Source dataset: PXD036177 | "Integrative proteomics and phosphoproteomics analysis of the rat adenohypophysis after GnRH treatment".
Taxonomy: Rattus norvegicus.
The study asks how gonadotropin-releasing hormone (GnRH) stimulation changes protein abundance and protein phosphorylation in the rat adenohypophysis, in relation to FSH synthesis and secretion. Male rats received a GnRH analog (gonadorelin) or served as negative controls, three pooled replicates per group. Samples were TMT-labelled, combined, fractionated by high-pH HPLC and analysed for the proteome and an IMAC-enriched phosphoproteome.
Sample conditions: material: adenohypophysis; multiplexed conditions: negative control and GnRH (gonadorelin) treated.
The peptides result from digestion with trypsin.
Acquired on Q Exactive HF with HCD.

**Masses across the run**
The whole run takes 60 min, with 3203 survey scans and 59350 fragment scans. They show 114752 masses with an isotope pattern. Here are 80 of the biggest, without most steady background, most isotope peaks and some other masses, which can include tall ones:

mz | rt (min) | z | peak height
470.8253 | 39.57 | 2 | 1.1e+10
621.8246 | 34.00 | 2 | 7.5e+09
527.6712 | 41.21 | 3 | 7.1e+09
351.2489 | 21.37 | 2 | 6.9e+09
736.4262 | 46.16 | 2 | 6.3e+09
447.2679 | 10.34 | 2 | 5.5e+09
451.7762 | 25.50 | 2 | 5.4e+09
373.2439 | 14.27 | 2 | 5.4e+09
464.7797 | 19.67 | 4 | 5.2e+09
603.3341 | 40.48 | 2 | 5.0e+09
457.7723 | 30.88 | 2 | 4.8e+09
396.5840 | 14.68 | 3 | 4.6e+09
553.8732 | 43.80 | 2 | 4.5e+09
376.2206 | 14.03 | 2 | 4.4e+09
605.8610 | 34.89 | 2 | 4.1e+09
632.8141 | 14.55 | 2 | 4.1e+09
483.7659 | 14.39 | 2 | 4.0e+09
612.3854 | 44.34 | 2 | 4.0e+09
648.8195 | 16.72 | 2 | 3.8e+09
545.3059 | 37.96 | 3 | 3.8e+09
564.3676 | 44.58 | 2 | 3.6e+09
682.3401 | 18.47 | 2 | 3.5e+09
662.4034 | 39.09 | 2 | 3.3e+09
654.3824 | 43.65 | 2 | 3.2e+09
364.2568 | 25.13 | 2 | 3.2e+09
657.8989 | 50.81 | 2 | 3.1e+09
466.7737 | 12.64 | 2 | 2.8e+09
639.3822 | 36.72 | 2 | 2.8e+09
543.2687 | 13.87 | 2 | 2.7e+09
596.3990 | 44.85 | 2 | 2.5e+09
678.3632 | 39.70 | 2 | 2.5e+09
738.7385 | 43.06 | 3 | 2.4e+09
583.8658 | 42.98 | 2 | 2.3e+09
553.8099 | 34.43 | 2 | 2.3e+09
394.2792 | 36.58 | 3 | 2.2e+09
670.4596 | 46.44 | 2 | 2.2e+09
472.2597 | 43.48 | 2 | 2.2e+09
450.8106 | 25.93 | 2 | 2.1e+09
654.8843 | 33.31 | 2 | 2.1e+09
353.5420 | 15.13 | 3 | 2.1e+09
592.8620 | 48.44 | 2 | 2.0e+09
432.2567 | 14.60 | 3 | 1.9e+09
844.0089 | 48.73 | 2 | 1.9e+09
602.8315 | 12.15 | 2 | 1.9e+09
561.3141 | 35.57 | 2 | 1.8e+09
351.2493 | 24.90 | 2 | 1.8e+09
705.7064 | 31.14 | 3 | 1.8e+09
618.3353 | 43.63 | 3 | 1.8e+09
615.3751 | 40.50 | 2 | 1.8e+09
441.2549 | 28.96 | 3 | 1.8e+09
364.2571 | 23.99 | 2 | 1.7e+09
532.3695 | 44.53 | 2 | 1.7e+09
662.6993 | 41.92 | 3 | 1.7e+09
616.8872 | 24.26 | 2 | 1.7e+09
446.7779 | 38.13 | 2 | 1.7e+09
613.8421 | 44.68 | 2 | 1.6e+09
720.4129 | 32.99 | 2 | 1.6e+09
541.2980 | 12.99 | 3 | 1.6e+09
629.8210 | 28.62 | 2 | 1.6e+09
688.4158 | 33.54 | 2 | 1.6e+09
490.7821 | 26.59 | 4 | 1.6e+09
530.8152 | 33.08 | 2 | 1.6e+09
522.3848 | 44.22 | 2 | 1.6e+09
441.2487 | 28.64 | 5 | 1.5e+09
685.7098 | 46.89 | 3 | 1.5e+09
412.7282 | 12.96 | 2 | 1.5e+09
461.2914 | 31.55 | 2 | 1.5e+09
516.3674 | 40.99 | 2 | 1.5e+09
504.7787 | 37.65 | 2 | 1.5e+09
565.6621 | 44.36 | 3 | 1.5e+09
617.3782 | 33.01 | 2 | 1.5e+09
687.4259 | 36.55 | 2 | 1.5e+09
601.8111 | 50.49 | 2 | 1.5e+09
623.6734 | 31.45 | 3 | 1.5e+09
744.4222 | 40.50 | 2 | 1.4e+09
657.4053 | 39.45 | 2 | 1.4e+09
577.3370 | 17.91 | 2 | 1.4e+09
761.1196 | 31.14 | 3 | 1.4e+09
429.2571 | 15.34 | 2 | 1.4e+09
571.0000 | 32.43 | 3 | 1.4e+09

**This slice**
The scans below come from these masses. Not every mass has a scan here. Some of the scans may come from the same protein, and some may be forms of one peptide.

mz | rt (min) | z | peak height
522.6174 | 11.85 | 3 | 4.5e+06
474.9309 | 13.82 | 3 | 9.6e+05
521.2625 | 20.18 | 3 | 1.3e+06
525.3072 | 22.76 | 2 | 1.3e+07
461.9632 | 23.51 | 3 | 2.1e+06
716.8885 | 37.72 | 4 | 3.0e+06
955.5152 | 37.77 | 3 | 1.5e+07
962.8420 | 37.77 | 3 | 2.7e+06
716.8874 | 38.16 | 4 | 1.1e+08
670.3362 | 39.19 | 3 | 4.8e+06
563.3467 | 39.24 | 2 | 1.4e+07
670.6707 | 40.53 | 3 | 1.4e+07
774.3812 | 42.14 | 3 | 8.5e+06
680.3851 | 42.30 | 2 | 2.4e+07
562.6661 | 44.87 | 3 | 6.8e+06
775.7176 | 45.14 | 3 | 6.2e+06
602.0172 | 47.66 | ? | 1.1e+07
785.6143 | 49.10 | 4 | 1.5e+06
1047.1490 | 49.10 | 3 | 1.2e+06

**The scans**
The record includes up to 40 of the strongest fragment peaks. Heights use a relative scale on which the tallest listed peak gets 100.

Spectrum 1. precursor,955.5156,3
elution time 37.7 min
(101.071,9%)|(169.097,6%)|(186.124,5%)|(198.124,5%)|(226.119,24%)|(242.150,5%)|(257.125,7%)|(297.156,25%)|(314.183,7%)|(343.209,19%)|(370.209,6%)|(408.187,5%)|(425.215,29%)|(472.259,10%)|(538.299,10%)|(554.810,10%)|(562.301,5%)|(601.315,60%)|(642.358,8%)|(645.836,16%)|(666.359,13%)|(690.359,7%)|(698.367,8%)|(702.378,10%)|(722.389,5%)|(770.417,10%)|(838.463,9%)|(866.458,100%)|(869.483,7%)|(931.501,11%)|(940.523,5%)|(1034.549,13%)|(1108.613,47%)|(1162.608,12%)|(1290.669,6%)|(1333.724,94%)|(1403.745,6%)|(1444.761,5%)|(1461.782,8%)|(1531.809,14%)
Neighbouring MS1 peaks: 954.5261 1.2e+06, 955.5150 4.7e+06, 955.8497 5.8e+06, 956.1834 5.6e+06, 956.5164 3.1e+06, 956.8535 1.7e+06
Explained peaks: {"343.209": "y3+", "642.358": "y6+", "770.417": "y7+", "869.483": "y8+", "940.523": "y9+", "1108.613": "y11+", "554.810": "y11++", "1333.724": "y13+", "1461.782": "y14+", "601.315": "b3+", "698.367": "b4+", "866.458": "b6+", "1034.549": "b8+", "1162.608": "b9+", "1290.669": "b10+", "1403.745": "b11+", "1531.809": "b12+", "1444.761": "y14-NH3+", "722.389": "y14-H2O++", "838.463": "a6+", "169.097": "int PA", "198.124": "int QP-CO", "226.119": "int QP", "242.150": "int QL", "257.125": "int QQ", "297.156": "int PAQ", "370.209": "int QQL", "425.215": "int PAQQ", "538.299": "int PAQQL", "562.301": "int PPAPAQ", "666.359": "int PAQQLQ", "101.071": "immonium Q"}
Peptide call: [+229.1629]-NQEPPAPAQQLQPQPAAVQGLEPAR [firm]
Source protein: Putative divalent cation/proton antiporter TMEM165 (Tmem165, Q4V899)

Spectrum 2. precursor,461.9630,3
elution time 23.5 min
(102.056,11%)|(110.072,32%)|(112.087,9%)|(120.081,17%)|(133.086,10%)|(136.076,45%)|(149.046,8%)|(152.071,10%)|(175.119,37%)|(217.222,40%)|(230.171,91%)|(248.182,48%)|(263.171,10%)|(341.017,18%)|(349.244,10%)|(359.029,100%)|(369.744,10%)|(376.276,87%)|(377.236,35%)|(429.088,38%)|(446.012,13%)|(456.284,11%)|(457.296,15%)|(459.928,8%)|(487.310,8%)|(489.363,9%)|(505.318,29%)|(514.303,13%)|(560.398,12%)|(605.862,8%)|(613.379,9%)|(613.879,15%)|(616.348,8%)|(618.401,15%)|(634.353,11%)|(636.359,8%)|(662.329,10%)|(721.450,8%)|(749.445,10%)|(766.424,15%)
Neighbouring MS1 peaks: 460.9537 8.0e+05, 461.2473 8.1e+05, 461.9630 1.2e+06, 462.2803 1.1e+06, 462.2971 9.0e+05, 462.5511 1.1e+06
Explained peaks: {"376.276": "y1+", "505.318": "y2+", "618.401": "y3+", "456.284": "y6++", "487.310": "y2-H2O+", "749.445": "b5-NH3+", "102.056": "immonium E", "112.087": "immonium R-NH3", "230.171": "cleaved tag"}
Peptide call: [+229.1629]-RSPPVLEK[+229.1629] [firm]
Source protein: Ladinin 1 (Lad1, G3V779)

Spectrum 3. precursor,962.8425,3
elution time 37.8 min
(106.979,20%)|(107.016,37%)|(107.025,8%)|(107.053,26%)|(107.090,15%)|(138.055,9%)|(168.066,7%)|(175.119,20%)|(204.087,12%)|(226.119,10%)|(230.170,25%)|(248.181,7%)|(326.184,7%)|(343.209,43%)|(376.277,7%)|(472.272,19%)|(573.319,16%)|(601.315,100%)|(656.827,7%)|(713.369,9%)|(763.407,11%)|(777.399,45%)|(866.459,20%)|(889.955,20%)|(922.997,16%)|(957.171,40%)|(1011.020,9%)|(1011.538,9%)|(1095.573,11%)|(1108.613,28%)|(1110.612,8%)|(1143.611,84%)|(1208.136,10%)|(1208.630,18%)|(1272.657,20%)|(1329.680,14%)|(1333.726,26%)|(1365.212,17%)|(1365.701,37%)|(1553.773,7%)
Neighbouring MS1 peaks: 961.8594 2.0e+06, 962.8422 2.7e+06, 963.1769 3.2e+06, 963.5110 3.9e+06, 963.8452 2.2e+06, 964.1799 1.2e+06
Explained peaks: no ion series assigned
Peptide call: no peptide assigned

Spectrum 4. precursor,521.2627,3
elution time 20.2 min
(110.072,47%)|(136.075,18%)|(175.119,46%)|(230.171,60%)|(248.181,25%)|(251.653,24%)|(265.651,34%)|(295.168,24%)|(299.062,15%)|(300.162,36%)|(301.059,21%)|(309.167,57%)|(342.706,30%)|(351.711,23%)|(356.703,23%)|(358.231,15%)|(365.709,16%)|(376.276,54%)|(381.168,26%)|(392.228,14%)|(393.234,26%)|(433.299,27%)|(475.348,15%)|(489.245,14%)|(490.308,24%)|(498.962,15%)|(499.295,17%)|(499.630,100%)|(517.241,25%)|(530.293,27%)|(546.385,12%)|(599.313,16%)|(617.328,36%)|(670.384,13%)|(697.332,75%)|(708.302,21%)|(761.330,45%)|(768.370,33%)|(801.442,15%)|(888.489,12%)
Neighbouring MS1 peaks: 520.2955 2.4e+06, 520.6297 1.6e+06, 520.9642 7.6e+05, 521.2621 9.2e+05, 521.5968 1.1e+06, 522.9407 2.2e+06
Explained peaks: {"175.119": "y1+", "393.234": "b1+", "530.293": "b2+", "265.651": "b2++", "617.328": "b3+", "309.167": "b3++", "365.709": "b4++", "768.370": "y6-CH4SO+", "599.313": "b3-H2O+", "300.162": "b3-H2O++", "356.703": "b4-H2O++", "110.072": "immonium H", "136.075": "immonium Y", "230.171": "cleaved tag"}
Peptide call: [+229.1629]-YHSLSPM[+15.9949]YYR [good]
Source protein: a variant or close relative of small monomeric GTPase (Rab5c, F7ERX6)

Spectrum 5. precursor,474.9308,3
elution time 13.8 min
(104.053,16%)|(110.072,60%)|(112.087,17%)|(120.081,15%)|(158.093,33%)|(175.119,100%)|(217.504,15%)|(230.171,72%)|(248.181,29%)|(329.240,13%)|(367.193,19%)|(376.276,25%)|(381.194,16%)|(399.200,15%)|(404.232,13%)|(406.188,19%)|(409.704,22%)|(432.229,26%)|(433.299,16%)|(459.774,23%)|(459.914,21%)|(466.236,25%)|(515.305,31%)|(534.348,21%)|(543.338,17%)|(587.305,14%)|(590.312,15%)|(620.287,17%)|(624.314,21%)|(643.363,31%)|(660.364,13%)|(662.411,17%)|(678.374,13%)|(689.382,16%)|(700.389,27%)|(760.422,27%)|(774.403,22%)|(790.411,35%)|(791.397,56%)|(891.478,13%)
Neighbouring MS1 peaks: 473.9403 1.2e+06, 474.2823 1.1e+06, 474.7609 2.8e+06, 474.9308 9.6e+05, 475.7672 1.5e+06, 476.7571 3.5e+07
Explained peaks: no ion series assigned
Peptide call: no peptide assigned

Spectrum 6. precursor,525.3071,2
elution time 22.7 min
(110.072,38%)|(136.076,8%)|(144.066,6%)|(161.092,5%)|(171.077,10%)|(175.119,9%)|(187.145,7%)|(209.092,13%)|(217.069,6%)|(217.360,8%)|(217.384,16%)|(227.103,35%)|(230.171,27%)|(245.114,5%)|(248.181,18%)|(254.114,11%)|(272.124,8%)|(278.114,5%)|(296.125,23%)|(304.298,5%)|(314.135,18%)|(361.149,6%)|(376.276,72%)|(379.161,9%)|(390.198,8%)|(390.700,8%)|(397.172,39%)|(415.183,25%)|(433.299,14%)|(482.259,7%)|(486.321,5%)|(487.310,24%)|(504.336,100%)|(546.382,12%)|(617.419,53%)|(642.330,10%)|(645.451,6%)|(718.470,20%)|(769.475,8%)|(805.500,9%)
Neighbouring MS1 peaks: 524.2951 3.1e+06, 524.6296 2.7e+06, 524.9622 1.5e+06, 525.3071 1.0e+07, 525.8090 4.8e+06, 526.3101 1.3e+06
Explained peaks: {"376.276": "y1+", "504.336": "y2+", "617.419": "y3+", "718.470": "y4+", "805.500": "y5+", "144.066": "b1+", "245.114": "b2+", "486.321": "y2-H2O+", "487.310": "y2-NH3+", "227.103": "b2-H2O+", "314.135": "b3-H2O+", "415.183": "b4-H2O+", "230.171": "cleaved tag"}
Peptide call: [+42.0106]-TTSTLQK[+229.1629] [firm]
Source protein: Vacuolar protein sorting-associated protein 4A (Vps4a, Q793F9)

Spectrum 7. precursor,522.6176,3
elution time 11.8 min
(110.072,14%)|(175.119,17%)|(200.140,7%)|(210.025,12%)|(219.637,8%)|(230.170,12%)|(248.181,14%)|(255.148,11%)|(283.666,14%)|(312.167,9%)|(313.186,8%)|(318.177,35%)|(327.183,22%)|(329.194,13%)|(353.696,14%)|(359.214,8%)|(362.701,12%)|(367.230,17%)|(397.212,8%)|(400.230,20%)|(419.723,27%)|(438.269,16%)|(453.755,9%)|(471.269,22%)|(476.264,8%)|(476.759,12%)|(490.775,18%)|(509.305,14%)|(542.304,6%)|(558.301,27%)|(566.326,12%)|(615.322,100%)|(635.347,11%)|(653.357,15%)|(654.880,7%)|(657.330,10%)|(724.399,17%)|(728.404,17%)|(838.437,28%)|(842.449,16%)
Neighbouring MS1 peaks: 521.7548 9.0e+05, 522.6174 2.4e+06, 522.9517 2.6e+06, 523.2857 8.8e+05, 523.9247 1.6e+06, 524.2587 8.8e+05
Explained peaks: {"175.119": "y1+", "329.194": "y3+", "400.230": "y4+", "471.269": "y5+", "558.301": "y6+", "615.322": "y7+", "728.404": "y8+", "842.449": "y9+", "367.230": "b1+", "438.269": "b2+", "219.637": "b2++", "509.305": "b3+", "566.326": "b4+", "283.666": "b4++", "653.357": "b5+", "327.183": "b5++", "724.399": "b6+", "362.701": "b6++", "838.437": "b7+", "419.723": "b7++", "476.264": "b8++", "255.148": "y2-NH3+", "312.167": "y3-NH3+", "635.347": "b5-H2O+", "318.177": "b5-H2O++", "353.696": "b6-H2O++", "110.072": "immonium H", "230.170": "cleaved tag"}
Peptide call: [+229.1629]-HAAGSANLGSAAGPR [firm]
Source protein: Leucine repeat adapter protein 25 (Fam89b, Q566R4)

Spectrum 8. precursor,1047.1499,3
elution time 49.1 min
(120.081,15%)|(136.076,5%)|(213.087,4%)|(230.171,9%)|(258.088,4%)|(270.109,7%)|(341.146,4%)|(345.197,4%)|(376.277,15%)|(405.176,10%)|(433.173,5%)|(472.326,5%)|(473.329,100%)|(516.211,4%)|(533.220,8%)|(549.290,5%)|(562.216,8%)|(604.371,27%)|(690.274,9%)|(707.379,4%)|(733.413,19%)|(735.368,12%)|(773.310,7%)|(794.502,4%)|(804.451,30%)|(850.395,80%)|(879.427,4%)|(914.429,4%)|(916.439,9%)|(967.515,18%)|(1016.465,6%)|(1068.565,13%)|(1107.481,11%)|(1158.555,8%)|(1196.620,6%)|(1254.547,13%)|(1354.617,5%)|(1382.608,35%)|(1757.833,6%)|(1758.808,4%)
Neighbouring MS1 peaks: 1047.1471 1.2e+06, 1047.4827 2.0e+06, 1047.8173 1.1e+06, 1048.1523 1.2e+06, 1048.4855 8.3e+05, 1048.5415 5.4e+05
Explained peaks: {"376.277": "y1+", "473.329": "y2+", "604.371": "y3+", "733.413": "y4+", "804.451": "y5+", "967.515": "y6+", "1068.565": "y7+", "1196.620": "y8+", "1757.833": "y13+", "879.427": "y13++", "345.197": "b1+", "549.290": "b3+", "735.368": "b4+", "850.395": "b5+", "1107.481": "b7+", "1254.547": "b8+", "1382.608": "b9+", "1354.617": "a9+", "213.087": "int DP", "270.109": "int PDG", "341.146": "int QPD", "433.173": "int PDGY", "533.220": "int PC[+57.0215]FQ", "562.216": "int PDGYE", "690.274": "int PDGYEQ", "120.081": "immonium F", "136.076": "immonium Y", "230.171": "cleaved tag"}
Peptide call: [+229.1629]-DFGWDPC[+57.0215]FQPDGYEQTYAEMPK[+229.1629] [firm]
Source protein: Inosine triphosphate pyrophosphatase (Itpa, D3ZW55)

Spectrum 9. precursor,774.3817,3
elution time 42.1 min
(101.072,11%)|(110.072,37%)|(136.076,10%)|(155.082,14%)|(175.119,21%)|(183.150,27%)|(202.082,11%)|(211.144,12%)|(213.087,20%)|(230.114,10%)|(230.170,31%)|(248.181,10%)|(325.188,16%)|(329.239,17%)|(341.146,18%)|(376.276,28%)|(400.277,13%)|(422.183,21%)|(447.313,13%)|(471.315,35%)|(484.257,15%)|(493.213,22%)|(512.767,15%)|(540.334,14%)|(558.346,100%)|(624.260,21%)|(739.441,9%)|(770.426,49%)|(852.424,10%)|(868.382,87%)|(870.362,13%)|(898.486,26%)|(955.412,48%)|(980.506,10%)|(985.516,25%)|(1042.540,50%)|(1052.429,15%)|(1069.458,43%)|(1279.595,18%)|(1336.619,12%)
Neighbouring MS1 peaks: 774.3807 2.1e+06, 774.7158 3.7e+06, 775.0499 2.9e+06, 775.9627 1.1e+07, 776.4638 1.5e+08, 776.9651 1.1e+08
Explained peaks: {"175.119": "y1+", "422.183": "y3+", "624.260": "y5+", "868.382": "y7+", "955.412": "y8+", "1069.458": "y9+", "1279.595": "y11+", "1336.619": "y12+", "329.239": "b1+", "400.277": "b2+", "471.315": "b3+", "558.346": "b4+", "770.426": "b6+", "898.486": "b7+", "985.516": "b8+", "1042.540": "b9+", "1052.429": "y9-NH3+", "540.334": "b4-H2O+", "155.082": "int GP", "183.150": "int PL-CO", "202.082": "int NS", "211.144": "int PL", "213.087": "int PD", "230.114": "int AAS", "325.188": "int PLN", "341.146": "int PDQ", "101.072": "immonium Q", "230.170": "cleaved tag"}
Peptide call: [+229.1629]-VAASPDQSGPLNSPFMASC[+57.0215]R [firm]
Source protein: Pappalysin 2 (Pappa2, A0A0G2JU68)

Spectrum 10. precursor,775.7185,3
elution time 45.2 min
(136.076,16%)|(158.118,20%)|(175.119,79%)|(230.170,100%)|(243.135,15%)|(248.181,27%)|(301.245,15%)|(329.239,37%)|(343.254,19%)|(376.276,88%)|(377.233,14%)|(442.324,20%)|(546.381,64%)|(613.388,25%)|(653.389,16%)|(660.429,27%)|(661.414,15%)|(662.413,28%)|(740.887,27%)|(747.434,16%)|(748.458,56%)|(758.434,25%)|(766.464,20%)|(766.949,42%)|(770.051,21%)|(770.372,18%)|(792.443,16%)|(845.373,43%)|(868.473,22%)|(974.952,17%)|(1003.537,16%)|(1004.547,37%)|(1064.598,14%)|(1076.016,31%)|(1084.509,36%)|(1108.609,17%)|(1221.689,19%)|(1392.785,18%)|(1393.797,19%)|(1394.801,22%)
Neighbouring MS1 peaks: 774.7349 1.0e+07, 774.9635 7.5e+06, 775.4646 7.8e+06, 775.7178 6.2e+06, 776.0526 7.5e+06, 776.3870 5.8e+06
Explained peaks: {"175.119": "y1+", "845.373": "y8+", "974.952": "y18++", "377.233": "b1+", "653.389": "b3+", "868.473": "b5+", "1064.598": "b7+", "136.076": "immonium Y", "230.170": "cleaved tag"}
Peptide call: [+229.1629]-FYIQSPVPAPEPGENTGDR and a sodium ion in place of a proton (+21.982 Da), position not fixed by the fragments [tentative]
Source protein: Laminin subunit alpha-5 (Lama5, F1MAN8), if the peptide is right

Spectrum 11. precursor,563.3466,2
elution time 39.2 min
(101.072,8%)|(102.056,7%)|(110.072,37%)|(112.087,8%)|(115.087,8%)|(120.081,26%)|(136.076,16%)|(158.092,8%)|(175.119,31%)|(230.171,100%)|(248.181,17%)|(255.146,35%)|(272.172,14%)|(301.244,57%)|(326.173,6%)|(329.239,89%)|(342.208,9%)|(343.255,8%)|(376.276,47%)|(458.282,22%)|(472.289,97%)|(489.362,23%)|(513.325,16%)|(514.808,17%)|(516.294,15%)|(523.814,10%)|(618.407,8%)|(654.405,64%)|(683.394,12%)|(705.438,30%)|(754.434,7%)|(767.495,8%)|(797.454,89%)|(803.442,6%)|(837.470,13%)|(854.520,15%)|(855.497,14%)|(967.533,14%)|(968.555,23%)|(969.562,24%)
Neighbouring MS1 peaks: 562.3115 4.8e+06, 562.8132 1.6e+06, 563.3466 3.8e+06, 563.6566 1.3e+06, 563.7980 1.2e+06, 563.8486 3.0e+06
Explained peaks: {"175.119": "y1+", "272.172": "y2+", "472.289": "y4+", "797.454": "y7+", "329.239": "b1+", "654.405": "b4+", "767.495": "b5+", "854.520": "b6+", "158.092": "y1-NH3+", "255.146": "y2-NH3+", "301.244": "a1+", "326.173": "int PLD", "112.087": "immonium R-NH3", "230.171": "cleaved tag"}
Peptide call: [+229.1629]-VPLDLSPR [firm]
Source protein: E3 ubiquitin-protein ligase AMFR (Amfr, A0A0G2K437)

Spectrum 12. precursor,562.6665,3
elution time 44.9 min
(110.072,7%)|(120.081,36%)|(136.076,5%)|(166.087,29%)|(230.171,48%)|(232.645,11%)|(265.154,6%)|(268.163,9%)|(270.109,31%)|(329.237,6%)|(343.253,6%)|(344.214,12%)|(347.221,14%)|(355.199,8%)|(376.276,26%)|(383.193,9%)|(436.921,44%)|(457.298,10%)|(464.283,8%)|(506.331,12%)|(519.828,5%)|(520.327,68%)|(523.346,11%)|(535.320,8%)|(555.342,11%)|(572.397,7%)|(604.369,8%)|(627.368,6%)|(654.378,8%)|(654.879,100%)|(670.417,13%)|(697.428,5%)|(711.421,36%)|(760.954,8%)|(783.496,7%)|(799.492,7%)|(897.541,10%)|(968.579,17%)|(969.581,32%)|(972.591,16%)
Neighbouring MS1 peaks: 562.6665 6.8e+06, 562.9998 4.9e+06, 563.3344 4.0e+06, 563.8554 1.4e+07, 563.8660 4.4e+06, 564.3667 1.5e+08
Explained peaks: {"166.087": "y1+", "265.154": "y2+", "464.283": "b2+", "232.645": "b2++", "535.320": "b3+", "268.163": "b3++", "520.327": "b5++", "654.879": "b8++", "711.421": "b9++", "760.954": "b10++", "270.109": "int PGD", "383.193": "int PGDL", "627.368": "int K[+229.1629]PGD", "110.072": "immonium H", "120.081": "immonium F", "230.171": "cleaved tag"}
Peptide call: [+229.1629]-PHAFK[+229.1629]PGDLVF [firm]
Source protein: Hepatoma-derived growth factor-related protein 2 (Hdgfl2, Q925G1)

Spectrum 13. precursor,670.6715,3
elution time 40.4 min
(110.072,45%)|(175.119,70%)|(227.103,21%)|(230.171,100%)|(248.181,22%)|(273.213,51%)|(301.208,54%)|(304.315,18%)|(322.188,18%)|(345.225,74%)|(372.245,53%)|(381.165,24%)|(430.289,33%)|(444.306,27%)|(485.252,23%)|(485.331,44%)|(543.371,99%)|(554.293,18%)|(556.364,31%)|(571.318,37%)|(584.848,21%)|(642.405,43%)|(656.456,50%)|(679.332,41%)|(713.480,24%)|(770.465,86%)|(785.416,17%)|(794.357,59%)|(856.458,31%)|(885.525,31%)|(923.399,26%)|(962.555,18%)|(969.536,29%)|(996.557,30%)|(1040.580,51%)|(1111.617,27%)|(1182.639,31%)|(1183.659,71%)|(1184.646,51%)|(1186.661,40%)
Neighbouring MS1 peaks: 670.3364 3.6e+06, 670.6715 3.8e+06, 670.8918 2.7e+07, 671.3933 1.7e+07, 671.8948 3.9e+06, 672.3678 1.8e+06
Explained peaks: {"175.119": "y1+", "322.188": "y2+", "485.252": "y3+", "679.332": "y5+", "794.357": "y6+", "923.399": "y7+", "430.289": "b2+", "543.371": "b3+", "656.456": "b4+", "713.480": "b5+", "885.525": "b7+", "110.072": "immonium H", "230.171": "cleaved tag"}
Peptide call: [+229.1629]-SLLLGGDNSEN[+0.9840]GHYFR isolated at M+1 [good]
Source protein: Pappalysin 2 (Pappa2, A0A0G2JU68)

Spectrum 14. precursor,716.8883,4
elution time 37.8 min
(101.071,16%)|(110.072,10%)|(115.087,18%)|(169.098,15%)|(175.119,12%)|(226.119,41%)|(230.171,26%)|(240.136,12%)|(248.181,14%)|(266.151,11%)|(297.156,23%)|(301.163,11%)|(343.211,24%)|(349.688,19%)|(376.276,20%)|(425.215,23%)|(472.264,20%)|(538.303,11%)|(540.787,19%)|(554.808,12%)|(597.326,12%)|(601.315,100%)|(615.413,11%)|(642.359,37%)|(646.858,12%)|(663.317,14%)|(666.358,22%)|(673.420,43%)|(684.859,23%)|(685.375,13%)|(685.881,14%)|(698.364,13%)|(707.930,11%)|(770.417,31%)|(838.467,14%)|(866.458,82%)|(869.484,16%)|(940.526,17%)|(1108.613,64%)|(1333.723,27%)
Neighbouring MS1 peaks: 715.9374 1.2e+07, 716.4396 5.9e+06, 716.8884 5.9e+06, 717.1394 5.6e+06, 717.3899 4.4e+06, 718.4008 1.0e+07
Same neutral mass as scan 1, at another charge and at about the same time. The peaks in common include scan 1's y3+, y6+, y7+, y8+, y9+, y11+, y11++ and y13+.
Explained peaks: {"175.119": "y1+", "343.211": "y3+", "642.359": "y6+", "770.417": "y7+", "869.484": "y8+", "940.526": "y9+", "1108.613": "y11+", "554.808": "y11++", "1333.723": "y13+", "601.315": "b3+", "698.364": "b4+", "866.458": "b6+", "838.467": "a6+", "169.098": "int PA", "226.119": "int QP", "240.136": "int APA", "266.151": "int PPA", "297.156": "int PAQ", "425.215": "int PAQQ", "538.303": "int PAQQL", "666.358": "int PAQQLQ", "101.071": "immonium Q", "230.171": "cleaved tag"}
Peptide call: [+229.1629]-NQEPPAPAQQLQPQPAAVQGLEPAR [firm]
Source protein: Putative divalent cation/proton antiporter TMEM165 (Tmem165, Q4V899)

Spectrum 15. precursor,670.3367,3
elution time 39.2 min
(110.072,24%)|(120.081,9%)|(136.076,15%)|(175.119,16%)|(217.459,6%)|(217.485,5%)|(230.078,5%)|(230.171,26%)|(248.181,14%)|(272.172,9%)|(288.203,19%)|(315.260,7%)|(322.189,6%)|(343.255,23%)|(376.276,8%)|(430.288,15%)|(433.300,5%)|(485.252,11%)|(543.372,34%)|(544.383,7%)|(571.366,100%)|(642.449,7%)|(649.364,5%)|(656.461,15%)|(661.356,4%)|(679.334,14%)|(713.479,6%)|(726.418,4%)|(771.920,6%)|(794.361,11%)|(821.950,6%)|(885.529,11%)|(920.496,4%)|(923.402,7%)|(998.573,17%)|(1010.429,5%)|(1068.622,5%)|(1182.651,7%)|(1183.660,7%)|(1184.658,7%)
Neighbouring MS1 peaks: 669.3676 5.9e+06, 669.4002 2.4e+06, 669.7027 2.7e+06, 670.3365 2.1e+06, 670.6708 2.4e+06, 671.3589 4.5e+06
Explained peaks: {"175.119": "y1+", "322.189": "y2+", "485.252": "y3+", "679.334": "y5+", "794.361": "y6+", "923.402": "y7+", "1010.429": "y8+", "430.288": "b2+", "543.372": "b3+", "656.461": "b4+", "713.479": "b5+", "885.529": "b7+", "230.078": "int GGD", "110.072": "immonium H", "120.081": "immonium F", "136.076": "immonium Y", "230.171": "cleaved tag"}
Peptide call: [+229.1629]-SLLLGGDNSEN[+0.9840]GHYFR [firm]
Source protein: Pappalysin 2 (Pappa2, A0A0G2JU68)

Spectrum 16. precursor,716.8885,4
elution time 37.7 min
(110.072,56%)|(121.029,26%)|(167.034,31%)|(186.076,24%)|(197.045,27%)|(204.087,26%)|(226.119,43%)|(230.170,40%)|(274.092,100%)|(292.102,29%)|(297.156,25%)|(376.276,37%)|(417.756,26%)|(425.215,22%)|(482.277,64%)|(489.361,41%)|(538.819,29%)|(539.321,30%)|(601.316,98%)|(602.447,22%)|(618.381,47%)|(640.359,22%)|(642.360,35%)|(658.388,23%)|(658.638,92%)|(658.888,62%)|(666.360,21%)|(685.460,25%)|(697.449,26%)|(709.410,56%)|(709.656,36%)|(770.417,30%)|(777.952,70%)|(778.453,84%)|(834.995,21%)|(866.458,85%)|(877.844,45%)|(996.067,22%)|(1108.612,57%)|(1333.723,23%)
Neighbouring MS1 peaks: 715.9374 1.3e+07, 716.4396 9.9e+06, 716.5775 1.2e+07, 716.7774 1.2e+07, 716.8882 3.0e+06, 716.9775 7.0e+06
The same neutral mass as scan 1, in a different charge state and at about the same time. Recurring here: scan 1's b3+, b6+, y6+, y7+, y11+ and y13+.
Explained peaks: {"642.360": "y6+", "770.417": "y7+", "1108.612": "y11+", "1333.723": "y13+", "601.316": "b3+", "866.458": "b6+", "230.170": "cleaved tag"}
Peptide call: [+229.1629]-NQEPPAPAQQLQPQPAAVQGLEPAR [good]
Source protein: Putative divalent cation/proton antiporter TMEM165 (Tmem165, Q4V899)

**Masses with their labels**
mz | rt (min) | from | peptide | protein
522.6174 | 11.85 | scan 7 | [+229.1629]-HAAGSANLGSAAGPR | Fam89b
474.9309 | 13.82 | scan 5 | no label | -
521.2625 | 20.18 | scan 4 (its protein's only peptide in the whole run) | [+229.1629]-YHSLSPM[+15.9949]YYR | a variant or close relative of Rab5c (rests on one peptide)
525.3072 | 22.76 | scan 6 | [+42.0106]-TTSTLQK[+229.1629] | Vps4a
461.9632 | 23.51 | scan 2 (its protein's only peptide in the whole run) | [+229.1629]-RSPPVLEK[+229.1629] | Lad1 (rests on one peptide)
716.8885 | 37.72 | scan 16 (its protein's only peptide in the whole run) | [+229.1629]-NQEPPAPAQQLQPQPAAVQGLEPAR | Tmem165 (rests on one peptide)
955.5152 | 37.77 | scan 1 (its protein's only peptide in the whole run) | [+229.1629]-NQEPPAPAQQLQPQPAAVQGLEPAR | Tmem165 (rests on one peptide)
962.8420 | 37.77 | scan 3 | no label | -
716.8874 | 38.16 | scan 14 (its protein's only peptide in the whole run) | [+229.1629]-NQEPPAPAQQLQPQPAAVQGLEPAR | Tmem165 (rests on one peptide)
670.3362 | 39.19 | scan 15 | [+229.1629]-SLLLGGDNSEN[+0.9840]GHYFR | Pappa2
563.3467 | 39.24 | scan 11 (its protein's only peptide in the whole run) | [+229.1629]-VPLDLSPR | Amfr (rests on one peptide)
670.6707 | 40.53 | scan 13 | [+229.1629]-SLLLGGDNSEN[+0.9840]GHYFR isolated at M+1 | Pappa2
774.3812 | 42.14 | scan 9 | [+229.1629]-VAASPDQSGPLNSPFMASC[+57.0215]R | Pappa2
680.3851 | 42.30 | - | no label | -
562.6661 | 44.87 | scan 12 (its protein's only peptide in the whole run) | [+229.1629]-PHAFK[+229.1629]PGDLVF | Hdgfl2 (rests on one peptide)
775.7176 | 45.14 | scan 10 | [+229.1629]-FYIQSPVPAPEPGENTGDR, carrying a sodium ion in place of a proton (+21.982 Da) at an undetermined site (only a guess) | Lama5, if the peptide is right
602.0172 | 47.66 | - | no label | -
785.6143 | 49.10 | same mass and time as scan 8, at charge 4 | [+229.1629]-DFGWDPC[+57.0215]FQPDGYEQTYAEMPK[+229.1629] | Itpa
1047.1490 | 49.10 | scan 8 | [+229.1629]-DFGWDPC[+57.0215]FQPDGYEQTYAEMPK[+229.1629] | Itpa

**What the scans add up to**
- Scans 9, 13 and 15: 2 peptides of Pappalysin 2 (Pappa2, A0A0G2JU68). These scans cover residues 385-420 of its 1788 residues.